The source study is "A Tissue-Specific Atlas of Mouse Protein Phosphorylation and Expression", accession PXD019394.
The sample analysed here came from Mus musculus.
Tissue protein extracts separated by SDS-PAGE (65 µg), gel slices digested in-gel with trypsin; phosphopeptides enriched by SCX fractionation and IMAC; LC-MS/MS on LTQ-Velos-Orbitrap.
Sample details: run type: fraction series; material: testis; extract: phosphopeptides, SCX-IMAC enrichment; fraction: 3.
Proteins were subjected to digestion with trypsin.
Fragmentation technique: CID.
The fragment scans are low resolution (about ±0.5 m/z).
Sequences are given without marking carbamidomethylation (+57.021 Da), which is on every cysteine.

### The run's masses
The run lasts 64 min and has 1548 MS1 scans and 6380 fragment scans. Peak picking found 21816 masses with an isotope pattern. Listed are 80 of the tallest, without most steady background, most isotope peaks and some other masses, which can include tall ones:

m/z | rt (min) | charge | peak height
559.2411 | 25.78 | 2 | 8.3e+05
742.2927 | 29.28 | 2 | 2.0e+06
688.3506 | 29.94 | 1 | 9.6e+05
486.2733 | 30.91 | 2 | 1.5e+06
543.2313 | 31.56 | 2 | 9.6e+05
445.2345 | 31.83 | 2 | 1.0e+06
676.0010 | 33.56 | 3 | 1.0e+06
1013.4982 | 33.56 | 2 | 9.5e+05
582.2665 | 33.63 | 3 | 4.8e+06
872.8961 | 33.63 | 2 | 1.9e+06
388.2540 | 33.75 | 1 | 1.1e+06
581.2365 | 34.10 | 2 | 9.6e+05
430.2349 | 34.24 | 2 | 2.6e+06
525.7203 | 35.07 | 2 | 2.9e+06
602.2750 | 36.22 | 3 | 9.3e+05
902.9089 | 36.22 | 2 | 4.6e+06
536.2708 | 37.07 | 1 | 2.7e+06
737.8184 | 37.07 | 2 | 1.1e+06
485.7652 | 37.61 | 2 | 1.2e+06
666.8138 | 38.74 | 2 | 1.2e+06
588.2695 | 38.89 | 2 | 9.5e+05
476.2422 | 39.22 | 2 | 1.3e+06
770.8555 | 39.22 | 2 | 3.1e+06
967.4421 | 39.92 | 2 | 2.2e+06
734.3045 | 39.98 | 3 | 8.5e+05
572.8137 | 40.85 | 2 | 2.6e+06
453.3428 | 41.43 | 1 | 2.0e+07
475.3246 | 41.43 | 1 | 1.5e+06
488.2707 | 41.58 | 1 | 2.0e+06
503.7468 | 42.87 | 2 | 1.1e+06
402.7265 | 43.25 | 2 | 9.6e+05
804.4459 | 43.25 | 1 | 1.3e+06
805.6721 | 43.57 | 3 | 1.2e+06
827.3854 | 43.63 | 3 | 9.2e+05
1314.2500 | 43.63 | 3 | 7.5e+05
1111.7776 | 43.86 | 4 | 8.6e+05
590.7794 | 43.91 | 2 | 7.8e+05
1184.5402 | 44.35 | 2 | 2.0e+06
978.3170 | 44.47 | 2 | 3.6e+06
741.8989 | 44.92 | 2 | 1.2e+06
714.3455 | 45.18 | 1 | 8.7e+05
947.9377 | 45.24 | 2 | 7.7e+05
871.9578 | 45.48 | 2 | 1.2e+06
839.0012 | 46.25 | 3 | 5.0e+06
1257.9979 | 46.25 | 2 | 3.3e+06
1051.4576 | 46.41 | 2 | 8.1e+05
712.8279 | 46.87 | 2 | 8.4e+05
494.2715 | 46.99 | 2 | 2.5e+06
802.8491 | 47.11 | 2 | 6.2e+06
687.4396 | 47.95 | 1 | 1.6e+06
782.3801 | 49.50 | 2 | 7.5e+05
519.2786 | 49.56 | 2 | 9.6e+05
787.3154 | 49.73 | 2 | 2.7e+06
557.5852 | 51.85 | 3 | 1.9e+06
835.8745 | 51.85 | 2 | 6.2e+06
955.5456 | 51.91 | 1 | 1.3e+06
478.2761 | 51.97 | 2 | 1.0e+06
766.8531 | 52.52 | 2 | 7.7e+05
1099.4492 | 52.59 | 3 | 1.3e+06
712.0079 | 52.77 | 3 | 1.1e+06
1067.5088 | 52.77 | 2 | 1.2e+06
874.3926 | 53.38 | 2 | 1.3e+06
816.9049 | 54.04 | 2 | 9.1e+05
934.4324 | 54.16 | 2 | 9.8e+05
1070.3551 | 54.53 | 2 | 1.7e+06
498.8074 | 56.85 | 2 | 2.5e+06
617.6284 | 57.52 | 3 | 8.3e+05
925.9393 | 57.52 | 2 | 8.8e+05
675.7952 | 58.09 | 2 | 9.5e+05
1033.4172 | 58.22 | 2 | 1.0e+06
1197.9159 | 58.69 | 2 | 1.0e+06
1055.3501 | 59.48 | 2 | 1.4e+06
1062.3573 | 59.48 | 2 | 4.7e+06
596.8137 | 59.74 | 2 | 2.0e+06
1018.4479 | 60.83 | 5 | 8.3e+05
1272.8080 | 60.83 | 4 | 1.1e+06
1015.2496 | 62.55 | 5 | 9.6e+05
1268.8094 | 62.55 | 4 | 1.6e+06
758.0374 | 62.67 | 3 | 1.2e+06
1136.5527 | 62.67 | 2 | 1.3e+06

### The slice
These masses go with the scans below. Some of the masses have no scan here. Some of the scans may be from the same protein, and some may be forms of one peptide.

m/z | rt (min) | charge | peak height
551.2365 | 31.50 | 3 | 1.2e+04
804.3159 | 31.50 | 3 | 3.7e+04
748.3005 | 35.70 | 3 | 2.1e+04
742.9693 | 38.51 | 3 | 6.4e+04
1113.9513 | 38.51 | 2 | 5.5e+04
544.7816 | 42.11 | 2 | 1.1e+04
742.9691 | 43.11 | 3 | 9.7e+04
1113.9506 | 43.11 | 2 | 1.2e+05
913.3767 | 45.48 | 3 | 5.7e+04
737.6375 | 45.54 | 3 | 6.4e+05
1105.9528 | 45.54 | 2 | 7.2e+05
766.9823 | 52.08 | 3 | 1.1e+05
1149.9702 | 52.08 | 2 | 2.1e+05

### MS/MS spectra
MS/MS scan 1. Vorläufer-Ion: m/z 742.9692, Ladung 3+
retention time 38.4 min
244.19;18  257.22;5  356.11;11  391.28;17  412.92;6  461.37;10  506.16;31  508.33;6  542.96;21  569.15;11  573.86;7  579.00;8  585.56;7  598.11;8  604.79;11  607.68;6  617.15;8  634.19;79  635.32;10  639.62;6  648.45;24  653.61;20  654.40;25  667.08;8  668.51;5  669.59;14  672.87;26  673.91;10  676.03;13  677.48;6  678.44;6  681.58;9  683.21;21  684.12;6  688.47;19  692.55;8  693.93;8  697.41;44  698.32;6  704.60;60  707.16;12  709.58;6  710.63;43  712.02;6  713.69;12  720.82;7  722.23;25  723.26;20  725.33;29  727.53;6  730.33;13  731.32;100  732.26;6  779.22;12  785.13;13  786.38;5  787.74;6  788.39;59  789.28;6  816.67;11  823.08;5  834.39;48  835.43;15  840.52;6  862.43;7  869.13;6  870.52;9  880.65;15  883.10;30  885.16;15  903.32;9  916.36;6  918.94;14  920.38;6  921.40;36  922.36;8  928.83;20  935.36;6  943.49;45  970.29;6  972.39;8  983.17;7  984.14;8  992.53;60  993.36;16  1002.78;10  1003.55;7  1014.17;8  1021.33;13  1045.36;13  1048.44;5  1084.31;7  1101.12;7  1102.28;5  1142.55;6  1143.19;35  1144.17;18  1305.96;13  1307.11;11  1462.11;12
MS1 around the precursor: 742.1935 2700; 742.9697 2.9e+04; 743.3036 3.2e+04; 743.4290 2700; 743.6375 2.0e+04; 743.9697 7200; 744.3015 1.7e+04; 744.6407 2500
Peptide: SVAS[Phospho]NQSEMEYSSLQDM[Oxidation]PK
Conf.: about even, 50%
Close rivals: S[Phospho]VASNQSEMEYSSLQDM[Oxidation]PK (less likely, 35%); SVASNQS[Phospho]EMEYSSLQDM[Oxidation]PK (less likely, 15%)
The fragments leave the site open.
Peak assignments (top candidate): 244.19: y_2; 391.28: y_3; 461.37: y_8 2+; 506.16: y_4; 542.96: y_9 2+; 569.15: b_6-H3PO4; 604.79: b_11-H3PO4 2+; 617.15: y_5-NH3; 634.19: y_5; 635.32: y_5 M+1; 648.45: b_12-H3PO4 2+; 653.61: b_11 2+; 667.08: b_6; 672.87: y_11 2+; 697.41: b_12 2+; 710.63: parent-H3PO4 3+; 730.33: y_6-NH3; 788.39: b_14-H2O 2+; 834.39: y_7; 835.43: y_7 M+1; 883.10: b_8; 903.32: y_8-H2O; 916.36: b_9-H3PO4; 918.94: b_16 2+; 921.40: y_8; 922.36: y_8 M+1; 943.49: b_17-H3PO4 2+; 992.53: b_17 2+; 1014.17: b_9; 1021.33: y_17 2+ or y_18-H3PO4 2+; 1045.36: b_10-H3PO4; 1084.31: y_9; 1143.19: b_10; 1144.17: b_10 M+1

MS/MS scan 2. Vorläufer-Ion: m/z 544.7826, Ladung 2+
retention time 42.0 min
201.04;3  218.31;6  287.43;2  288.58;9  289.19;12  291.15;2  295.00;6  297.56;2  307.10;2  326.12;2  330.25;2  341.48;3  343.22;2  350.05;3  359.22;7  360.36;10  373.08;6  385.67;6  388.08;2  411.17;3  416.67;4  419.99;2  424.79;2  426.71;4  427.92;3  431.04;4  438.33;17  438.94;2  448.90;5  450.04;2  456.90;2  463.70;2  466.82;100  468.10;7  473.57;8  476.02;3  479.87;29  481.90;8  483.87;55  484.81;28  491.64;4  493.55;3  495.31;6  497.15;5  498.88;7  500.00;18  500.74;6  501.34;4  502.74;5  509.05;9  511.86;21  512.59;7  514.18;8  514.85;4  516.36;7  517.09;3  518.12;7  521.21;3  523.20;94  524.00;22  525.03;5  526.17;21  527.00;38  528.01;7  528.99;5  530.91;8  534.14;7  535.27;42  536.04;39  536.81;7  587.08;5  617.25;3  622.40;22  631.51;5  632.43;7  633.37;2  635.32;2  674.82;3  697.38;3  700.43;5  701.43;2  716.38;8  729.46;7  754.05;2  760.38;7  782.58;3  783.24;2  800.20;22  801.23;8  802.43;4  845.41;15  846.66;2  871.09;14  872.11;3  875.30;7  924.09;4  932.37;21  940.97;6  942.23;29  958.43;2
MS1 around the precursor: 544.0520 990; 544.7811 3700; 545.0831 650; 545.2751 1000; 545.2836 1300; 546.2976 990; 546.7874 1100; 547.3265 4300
Peptide: none found

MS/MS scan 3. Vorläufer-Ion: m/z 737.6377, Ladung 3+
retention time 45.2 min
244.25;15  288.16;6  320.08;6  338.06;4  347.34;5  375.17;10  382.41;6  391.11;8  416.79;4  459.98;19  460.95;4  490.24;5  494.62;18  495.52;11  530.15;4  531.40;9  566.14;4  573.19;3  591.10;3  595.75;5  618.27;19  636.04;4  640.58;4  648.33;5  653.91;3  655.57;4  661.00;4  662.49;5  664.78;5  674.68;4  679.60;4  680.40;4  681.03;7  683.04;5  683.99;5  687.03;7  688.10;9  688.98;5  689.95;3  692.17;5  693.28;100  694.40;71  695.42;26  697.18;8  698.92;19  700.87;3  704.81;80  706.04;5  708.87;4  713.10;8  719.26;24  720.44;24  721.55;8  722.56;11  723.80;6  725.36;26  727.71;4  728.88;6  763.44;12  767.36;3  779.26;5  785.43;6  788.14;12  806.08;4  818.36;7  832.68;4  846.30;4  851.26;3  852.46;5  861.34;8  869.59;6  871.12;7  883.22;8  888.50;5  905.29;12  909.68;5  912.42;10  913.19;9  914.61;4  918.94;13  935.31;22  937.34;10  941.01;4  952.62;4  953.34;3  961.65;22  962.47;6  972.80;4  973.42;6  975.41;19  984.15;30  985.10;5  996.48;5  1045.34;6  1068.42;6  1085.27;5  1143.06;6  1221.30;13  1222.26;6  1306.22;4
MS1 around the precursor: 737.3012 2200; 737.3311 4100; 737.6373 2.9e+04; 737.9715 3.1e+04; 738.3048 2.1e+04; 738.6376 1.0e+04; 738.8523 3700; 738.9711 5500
Peptide: S[Phospho]VASNQSEMEYSSLQDMPK
Conf.: highly likely, 90%
Peak assignments: 244.25: y_2; 320.08: b_3-H2O; 338.06: b_3; 375.17: y_3; 490.24: y_4; 618.27: y_5; 664.78: y_11 2+; 704.81: parent-H3PO4 3+; 785.43: b_8-H3PO4; 818.36: y_7; 883.22: b_8; 905.29: y_8; 918.94: b_16 2+; 935.31: b_17-H3PO4 2+; 937.34: y_16 2+; 975.41: b_17-H2O 2+; 984.15: b_18-H3PO4 2+ or b_17 2+; 1045.34: b_10-H3PO4; 1068.42: y_9

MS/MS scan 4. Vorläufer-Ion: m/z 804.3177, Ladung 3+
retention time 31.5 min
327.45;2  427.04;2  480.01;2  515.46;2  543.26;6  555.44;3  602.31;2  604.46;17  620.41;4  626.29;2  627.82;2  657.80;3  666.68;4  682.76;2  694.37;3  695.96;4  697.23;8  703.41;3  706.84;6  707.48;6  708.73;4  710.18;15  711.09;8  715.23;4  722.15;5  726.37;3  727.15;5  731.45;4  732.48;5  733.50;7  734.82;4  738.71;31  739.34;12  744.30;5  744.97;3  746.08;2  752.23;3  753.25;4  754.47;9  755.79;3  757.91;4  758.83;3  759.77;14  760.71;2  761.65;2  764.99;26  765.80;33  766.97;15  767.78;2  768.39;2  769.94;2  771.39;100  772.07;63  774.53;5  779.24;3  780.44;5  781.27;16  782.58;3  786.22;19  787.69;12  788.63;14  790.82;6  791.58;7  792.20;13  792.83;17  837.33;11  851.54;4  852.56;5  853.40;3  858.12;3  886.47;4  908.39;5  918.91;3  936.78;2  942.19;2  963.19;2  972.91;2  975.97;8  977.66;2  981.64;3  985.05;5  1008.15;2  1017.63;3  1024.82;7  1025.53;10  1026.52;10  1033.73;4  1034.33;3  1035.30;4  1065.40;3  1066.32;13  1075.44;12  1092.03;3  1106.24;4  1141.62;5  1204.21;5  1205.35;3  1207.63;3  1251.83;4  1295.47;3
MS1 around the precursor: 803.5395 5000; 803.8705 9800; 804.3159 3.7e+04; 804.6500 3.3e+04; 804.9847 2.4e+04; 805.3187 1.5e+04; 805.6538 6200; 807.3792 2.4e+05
Peptide: SS[Phospho]PKEEVAS[Phospho]EPEEAAS[Phospho]PTTPK
Conf.: more likely than not, 75%
Close rivals: S[Phospho]SPKEEVAS[Phospho]EPEEAAS[Phospho]PTTPK (less likely, 15%)
The fragments leave the site open.
Peak assignments (top candidate): 543.26: y_5; 602.31: b_11-H3PO4 2+; 604.46: y_11 2+; 710.18: y_6; 711.09: y_6 M+1; 731.45: b_13-H3PO4 2+; 738.71: y_14-H3PO4 2+; 739.34: b_7-H3PO4; 754.47: y_8-H3PO4; 772.07: parent-H3PO4 3+; 781.27: y_7; 787.69: y_14 2+; 788.63: y_15-H3PO4 2+; 837.33: b_7 or y_15 2+; 908.39: b_8; 985.05: b_18-H3PO4 2+; 1075.44: b_9; 1207.63: y_11

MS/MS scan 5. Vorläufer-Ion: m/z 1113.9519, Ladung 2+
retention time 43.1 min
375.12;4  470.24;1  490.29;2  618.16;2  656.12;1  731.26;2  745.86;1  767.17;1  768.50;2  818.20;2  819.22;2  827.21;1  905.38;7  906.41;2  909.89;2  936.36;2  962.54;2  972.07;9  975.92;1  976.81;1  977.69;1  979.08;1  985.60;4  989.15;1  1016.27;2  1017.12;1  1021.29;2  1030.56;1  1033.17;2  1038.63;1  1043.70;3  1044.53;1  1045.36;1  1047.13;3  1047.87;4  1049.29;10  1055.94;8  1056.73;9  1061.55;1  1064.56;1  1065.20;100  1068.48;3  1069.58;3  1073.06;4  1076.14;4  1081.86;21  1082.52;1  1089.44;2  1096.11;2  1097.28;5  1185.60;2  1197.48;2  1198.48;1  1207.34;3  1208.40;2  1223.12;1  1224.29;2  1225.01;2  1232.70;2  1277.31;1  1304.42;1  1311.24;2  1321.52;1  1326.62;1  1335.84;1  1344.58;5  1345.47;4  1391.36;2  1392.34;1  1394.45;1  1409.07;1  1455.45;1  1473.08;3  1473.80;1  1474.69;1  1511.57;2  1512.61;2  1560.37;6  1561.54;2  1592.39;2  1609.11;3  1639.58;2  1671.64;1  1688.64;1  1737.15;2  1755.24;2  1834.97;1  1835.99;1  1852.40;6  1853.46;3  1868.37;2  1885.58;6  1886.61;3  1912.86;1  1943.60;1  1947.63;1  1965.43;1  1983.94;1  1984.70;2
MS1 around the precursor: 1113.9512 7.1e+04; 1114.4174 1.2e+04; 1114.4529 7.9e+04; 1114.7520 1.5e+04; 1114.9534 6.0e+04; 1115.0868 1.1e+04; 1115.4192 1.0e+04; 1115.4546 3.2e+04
Relative to scan 3, the neutral mass is about 16.00 Da heavier. Recurring here: that scan's y_3, y_7, y_8 and y_9.
Peptide: SVAS[Phospho]NQSEM[Oxidation]EYSSLQDMPK
Conf.: highly likely, 90%
Close rivals: S[Phospho]VASNQSEM[Oxidation]EYSSLQDMPK (less likely, 5%)
The fragments leave the site open.
Peak assignments (top candidate): 375.12: y_3; 731.26: y_6; 818.20: y_7; 905.38: y_8; 906.41: y_8 M+1; 936.36: y_16-H3PO4 2+; 972.07: y_17-H3PO4 2+; 985.60: y_16 2+; 1065.20: parent-H3PO4 2+; 1068.48: y_9; 1197.48: y_10; 1198.48: y_10 M+1; 1224.29: b_11-H3PO4; 1344.58: y_11; 1345.47: y_11 M+1; 1511.57: b_14-H3PO4; 1512.61: b_14-H3PO4 M+1; 1639.58: b_15-H3PO4; 1885.58: b_17-H3PO4; 1886.61: b_17-H3PO4 M+1

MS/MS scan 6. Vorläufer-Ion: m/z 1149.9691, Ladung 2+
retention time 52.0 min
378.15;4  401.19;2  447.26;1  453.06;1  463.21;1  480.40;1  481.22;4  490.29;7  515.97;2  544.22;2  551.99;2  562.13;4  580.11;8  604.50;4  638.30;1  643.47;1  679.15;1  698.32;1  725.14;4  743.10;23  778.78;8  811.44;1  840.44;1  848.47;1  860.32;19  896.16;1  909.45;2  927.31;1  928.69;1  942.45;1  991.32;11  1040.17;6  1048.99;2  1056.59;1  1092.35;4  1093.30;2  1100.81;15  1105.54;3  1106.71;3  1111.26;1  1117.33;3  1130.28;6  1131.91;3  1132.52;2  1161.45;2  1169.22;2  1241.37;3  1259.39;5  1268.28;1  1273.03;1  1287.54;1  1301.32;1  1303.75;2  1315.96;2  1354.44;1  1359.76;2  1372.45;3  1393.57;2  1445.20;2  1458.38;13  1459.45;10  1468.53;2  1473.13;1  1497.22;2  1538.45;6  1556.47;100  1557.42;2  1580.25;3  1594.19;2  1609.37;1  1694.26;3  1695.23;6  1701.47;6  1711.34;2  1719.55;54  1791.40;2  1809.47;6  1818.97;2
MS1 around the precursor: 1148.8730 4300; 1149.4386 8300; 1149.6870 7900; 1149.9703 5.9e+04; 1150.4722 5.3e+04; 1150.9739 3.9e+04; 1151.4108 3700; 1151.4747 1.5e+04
Peptide: DSDYVYPSLES[Phospho]DEDNPVFK
Conf.: almost certain, 99%
Peak assignments: 490.29: y_4; 551.99: a_5; 562.13: b_5-H2O; 580.11: b_5; 725.14: b_6-H2O; 743.10: b_6; 778.78: y_13 2+; 860.32: y_14 2+; 991.32: y_16 2+; 1048.99: y_17 2+; 1092.35: y_18 2+; 1100.81: parent-H3PO4 2+; 1130.28: y_9; 1161.45: y_10-H3PO4; 1241.37: y_10-H2O; 1259.39: y_10; 1372.45: y_11; 1458.38: y_13-H3PO4; 1459.45: y_12; 1538.45: y_13-H2O; 1556.47: y_13; 1557.42: y_13 M+1; 1701.47: y_14-H2O; 1719.55: y_14; 1791.40: b_15-H2O; 1809.47: b_15

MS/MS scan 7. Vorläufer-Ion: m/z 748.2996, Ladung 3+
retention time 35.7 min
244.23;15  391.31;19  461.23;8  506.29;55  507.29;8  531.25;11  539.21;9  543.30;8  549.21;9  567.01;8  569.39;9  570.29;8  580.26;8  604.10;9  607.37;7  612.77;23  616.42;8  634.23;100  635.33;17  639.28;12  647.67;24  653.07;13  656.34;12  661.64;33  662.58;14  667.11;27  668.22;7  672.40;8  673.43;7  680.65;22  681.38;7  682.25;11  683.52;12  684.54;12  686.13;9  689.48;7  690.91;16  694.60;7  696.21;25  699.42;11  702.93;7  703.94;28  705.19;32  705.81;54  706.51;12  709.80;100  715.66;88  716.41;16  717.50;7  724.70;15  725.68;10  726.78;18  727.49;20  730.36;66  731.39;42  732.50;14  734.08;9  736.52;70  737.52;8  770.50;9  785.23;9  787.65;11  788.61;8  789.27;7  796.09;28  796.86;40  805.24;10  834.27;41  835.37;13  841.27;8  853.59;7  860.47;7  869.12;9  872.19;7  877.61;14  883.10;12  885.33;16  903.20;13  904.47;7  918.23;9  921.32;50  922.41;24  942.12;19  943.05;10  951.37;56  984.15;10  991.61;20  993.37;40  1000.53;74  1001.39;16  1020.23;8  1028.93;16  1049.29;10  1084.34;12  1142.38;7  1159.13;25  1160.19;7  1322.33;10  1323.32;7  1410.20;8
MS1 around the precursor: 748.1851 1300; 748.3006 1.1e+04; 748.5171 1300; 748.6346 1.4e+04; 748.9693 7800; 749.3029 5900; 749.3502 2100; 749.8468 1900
Compared with scan 5, the neutral mass is about 15.99 Da heavier. Moved by the same mass, divided by the ion's charge: scan 5's y_7 to 834.27, y_8 to 921.32, y_9 to 1084.34, y_16 2+ to 993.37.
Peptide: SVAS[Phospho]NQSEM[Oxidation]EYSSLQDM[Oxidation]PK
Conf.: more likely than not, 75%
Close rivals: S[Phospho]VASNQSEM[Oxidation]EYSSLQDM[Oxidation]PK (less likely, 15%); SVASNQS[Phospho]EM[Oxidation]EYSSLQDM[Oxidation]PK (less likely, 10%)
The fragments leave the site open.
Peak assignments (top candidate): 461.23: y_8 2+; 506.29: y_4; 507.29: y_4 M+1; 531.25: b_10-H3PO4 2+; 539.21: b_5; 580.26: b_10 2+; 607.37: y_10 2+; 612.77: b_11-H3PO4 2+; 634.23: y_5; 635.33: y_5 M+1; 656.34: b_12-H3PO4 2+; 661.64: b_11 2+; 667.11: b_6; 668.22: b_6 M+1; 680.65: y_11 2+; 696.21: b_12-H2O 2+; 705.19: b_12 2+; 715.66: parent-H3PO4 3+; 785.23: b_8-H3PO4; 789.27: y_13 2+; 805.24: b_14 2+; 834.27: y_7; 835.37: y_7 M+1; 860.47: b_15-H2O 2+; 921.32: y_8; 922.41: y_8 M+1; 951.37: b_17-H3PO4 2+; 993.37: y_16 2+; 1000.53: b_17 2+; 1028.93: y_17 2+; 1049.29: b_18 2+; 1084.34: y_9; 1322.33: b_11; 1323.32: b_11 M+1

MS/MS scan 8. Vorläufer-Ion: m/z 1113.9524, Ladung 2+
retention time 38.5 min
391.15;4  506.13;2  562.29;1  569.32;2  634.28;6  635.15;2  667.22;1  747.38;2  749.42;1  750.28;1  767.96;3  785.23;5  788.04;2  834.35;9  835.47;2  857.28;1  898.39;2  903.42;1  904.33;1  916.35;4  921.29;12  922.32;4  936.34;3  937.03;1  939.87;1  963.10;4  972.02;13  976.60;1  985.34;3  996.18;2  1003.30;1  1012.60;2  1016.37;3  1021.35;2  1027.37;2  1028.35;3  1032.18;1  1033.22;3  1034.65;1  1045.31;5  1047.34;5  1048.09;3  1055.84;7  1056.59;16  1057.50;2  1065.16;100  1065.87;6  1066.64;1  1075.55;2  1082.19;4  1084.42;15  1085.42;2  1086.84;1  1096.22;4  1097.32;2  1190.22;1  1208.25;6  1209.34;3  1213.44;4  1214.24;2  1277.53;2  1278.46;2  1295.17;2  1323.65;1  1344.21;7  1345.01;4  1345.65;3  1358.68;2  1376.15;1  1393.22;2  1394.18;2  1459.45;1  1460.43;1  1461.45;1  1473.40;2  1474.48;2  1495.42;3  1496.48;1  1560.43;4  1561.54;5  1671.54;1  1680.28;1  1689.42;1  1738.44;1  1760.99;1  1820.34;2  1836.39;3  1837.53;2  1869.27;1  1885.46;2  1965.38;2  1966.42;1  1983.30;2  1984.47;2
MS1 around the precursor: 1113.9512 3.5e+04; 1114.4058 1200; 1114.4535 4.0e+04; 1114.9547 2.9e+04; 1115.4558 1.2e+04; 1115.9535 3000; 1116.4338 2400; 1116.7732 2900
Against scan 3, the neutral mass is about 16.00 Da heavier. Moved by the same mass: that scan's y_3 to 391.15, y_5 to 634.28, y_7 to 834.35, y_8 to 921.29, y_9 to 1084.42.
Peptide: SVAS[Phospho]NQSEMEYSSLQDM[Oxidation]PK
Conf.: highly likely, 95%
Peak assignments: 391.15: y_3; 569.32: b_6-H3PO4; 634.28: y_5; 635.15: y_5 M+1; 785.23: b_8-H3PO4; 834.35: y_7; 835.47: y_7 M+1; 916.35: b_9-H3PO4; 921.29: y_8; 922.32: y_8 M+1; 936.34: y_16-H3PO4 2+; 972.02: y_17-H3PO4 2+; 985.34: y_16 2+; 1045.31: b_10-H3PO4; 1065.16: parent-H3PO4 2+; 1084.42: y_9; 1085.42: y_9 M+1; 1208.25: b_11-H3PO4; 1209.34: b_11-H3PO4 M+1; 1213.44: y_10; 1214.24: y_10 M+1; 1473.40: y_12; 1474.48: y_12 M+1; 1495.42: b_14-H3PO4; 1496.48: b_14-H3PO4 M+1; 1560.43: y_13; 1885.46: b_17-H3PO4

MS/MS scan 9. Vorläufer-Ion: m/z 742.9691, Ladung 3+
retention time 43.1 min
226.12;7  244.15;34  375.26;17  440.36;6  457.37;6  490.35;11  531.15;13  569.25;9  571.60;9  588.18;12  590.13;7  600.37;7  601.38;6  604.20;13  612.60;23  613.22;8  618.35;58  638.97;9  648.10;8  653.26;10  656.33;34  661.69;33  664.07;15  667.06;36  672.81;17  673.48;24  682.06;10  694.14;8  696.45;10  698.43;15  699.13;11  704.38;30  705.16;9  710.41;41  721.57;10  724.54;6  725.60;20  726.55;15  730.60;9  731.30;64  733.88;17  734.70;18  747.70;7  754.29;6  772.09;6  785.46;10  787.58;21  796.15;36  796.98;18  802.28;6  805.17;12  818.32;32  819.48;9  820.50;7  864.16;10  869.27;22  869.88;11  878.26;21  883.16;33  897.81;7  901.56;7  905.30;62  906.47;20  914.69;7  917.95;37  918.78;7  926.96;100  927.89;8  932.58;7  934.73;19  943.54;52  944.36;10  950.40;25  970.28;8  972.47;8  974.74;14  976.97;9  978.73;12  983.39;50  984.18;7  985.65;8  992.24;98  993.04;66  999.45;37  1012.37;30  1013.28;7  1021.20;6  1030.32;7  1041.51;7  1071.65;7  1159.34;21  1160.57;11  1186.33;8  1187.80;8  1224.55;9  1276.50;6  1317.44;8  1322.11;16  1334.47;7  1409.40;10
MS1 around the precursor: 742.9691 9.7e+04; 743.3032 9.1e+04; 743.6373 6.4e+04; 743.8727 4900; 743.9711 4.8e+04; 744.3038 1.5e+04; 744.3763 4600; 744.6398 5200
The same neutral mass as scan 5, in a different charge state and at about the same time. Recurring here: scan 5's y_3, y_6, y_7, y_8 and y_16 2+.
Peptide: SVAS[Phospho]NQSEM[Oxidation]EYSSLQDMPK
Conf.: about even, 60%
Close rivals: S[Phospho]VASNQSEM[Oxidation]EYSSLQDMPK (less likely, 35%)
The fragments leave the site open.
Peak assignments (top candidate): 226.12: y_2-H2O; 244.15: y_2; 375.26: y_3; 490.35: y_4; 531.15: b_10-H3PO4 2+; 569.25: b_6-H3PO4; 612.60: b_11-H3PO4 2+; 618.35: y_5; 656.33: b_12-H3PO4 2+ or b_7-H3PO4; 661.69: b_11 2+; 667.06: b_6; 672.81: y_11 2+; 696.45: b_12-H2O 2+; 710.41: parent-H3PO4 3+; 731.30: y_6; 754.29: b_7; 796.15: b_14-H2O 2+; 805.17: b_14 2+; 818.32: y_7; 819.48: y_7 M+1; 869.27: b_15 2+; 883.16: b_8; 905.30: y_8; 906.47: y_8 M+1; 917.95: b_16-H2O 2+; 926.96: b_16 2+; 943.54: b_17-H3PO4 2+; 983.39: b_17-H2O 2+; 985.65: y_16 2+; 992.24: b_17 2+; 1030.32: b_9; 1159.34: b_10; 1409.40: b_12

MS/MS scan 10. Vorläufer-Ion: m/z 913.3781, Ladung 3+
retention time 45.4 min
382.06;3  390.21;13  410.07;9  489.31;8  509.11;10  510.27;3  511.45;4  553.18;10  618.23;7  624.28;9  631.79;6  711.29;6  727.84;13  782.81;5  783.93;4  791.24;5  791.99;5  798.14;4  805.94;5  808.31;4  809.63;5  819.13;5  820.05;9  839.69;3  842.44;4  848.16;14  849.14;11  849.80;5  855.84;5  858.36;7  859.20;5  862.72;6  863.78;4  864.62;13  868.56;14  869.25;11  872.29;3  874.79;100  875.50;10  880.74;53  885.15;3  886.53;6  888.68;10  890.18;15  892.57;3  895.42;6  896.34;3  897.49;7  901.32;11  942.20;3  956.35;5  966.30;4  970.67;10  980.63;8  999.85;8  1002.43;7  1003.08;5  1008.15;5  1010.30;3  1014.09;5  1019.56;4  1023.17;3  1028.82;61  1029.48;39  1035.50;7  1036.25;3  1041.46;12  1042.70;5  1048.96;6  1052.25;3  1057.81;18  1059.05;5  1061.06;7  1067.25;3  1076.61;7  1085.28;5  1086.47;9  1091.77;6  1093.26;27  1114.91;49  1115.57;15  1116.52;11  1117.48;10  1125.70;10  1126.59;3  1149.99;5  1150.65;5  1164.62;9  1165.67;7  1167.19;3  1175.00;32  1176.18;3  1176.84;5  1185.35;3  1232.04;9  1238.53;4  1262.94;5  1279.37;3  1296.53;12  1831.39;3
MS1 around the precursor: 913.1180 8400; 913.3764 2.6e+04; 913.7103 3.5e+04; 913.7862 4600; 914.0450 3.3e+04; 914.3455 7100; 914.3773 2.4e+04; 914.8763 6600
Peptide: LAALALASSENSS[Phospho]T[Phospho]PEECEEVNEK
Conf.: about even, 60%
Close rivals: LAALALASSENS[Phospho]ST[Phospho]PEECEEVNEK (less likely, 25%); LAALALASSENS[Phospho]S[Phospho]TPEECEEVNEK (less likely, 10%)
The fragments leave the site open.
Peak assignments (top candidate): 390.21: y_3; 489.31: y_4; 553.18: b_6; 618.23: y_5; 624.28: b_7; 805.94: y_12 2+; 880.74: parent-H3PO4 3+; 970.67: y_15 2+; 1041.46: b_11; 1057.81: y_17 2+; 1061.06: b_19 2+; 1076.61: b_20-H3PO4 2+; 1093.26: y_18 2+; 1125.70: b_20 2+; 1149.99: y_19 2+; 1175.00: b_21 2+; 1185.35: y_20 2+; 1232.04: b_22 2+; 1296.53: b_23 2+

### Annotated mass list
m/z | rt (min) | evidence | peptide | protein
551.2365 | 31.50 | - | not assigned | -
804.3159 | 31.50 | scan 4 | SS[Phospho]PKEEVAS[Phospho]EPEEAAS[Phospho]PTTPK (site uncertain) | Nop56
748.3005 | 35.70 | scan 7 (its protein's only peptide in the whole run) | SVAS[Phospho]NQSEM[Oxidation]EYSSLQDM[Oxidation]PK (site uncertain) | Ccar2 (rests on one peptide)
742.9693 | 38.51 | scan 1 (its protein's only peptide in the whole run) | SVAS[Phospho]NQSEMEYSSLQDM[Oxidation]PK (site uncertain) | Ccar2 (rests on one peptide)
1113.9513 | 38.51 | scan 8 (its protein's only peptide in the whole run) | SVAS[Phospho]NQSEMEYSSLQDM[Oxidation]PK | Ccar2 (rests on one peptide)
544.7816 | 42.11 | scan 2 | not assigned | -
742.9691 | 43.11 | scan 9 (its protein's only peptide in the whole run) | SVAS[Phospho]NQSEM[Oxidation]EYSSLQDMPK (site uncertain) | Ccar2 (rests on one peptide)
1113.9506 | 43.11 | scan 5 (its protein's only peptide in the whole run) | SVAS[Phospho]NQSEM[Oxidation]EYSSLQDMPK (site uncertain) | Ccar2 (rests on one peptide)
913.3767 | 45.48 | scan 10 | LAALALASSENSS[Phospho]T[Phospho]PEECEEVNEK (site uncertain) | Nop56
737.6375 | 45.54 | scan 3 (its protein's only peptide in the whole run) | S[Phospho]VASNQSEMEYSSLQDMPK | Ccar2 (rests on one peptide)
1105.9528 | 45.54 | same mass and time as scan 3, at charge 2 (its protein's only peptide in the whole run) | S[Phospho]VASNQSEMEYSSLQDMPK | Ccar2 (rests on one peptide)
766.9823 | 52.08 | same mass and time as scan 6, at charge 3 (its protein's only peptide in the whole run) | DSDYVYPSLES[Phospho]DEDNPVFK | Phf2 (rests on one peptide)
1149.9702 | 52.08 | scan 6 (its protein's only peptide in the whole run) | DSDYVYPSLES[Phospho]DEDNPVFK | Phf2 (rests on one peptide)

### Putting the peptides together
- Scans 4 and 10: 2 peptides of Nucleolar protein 56 (Nop56, Q9D6Z1). These scans cover residues 454-477 and 528-548 of its 580 residues.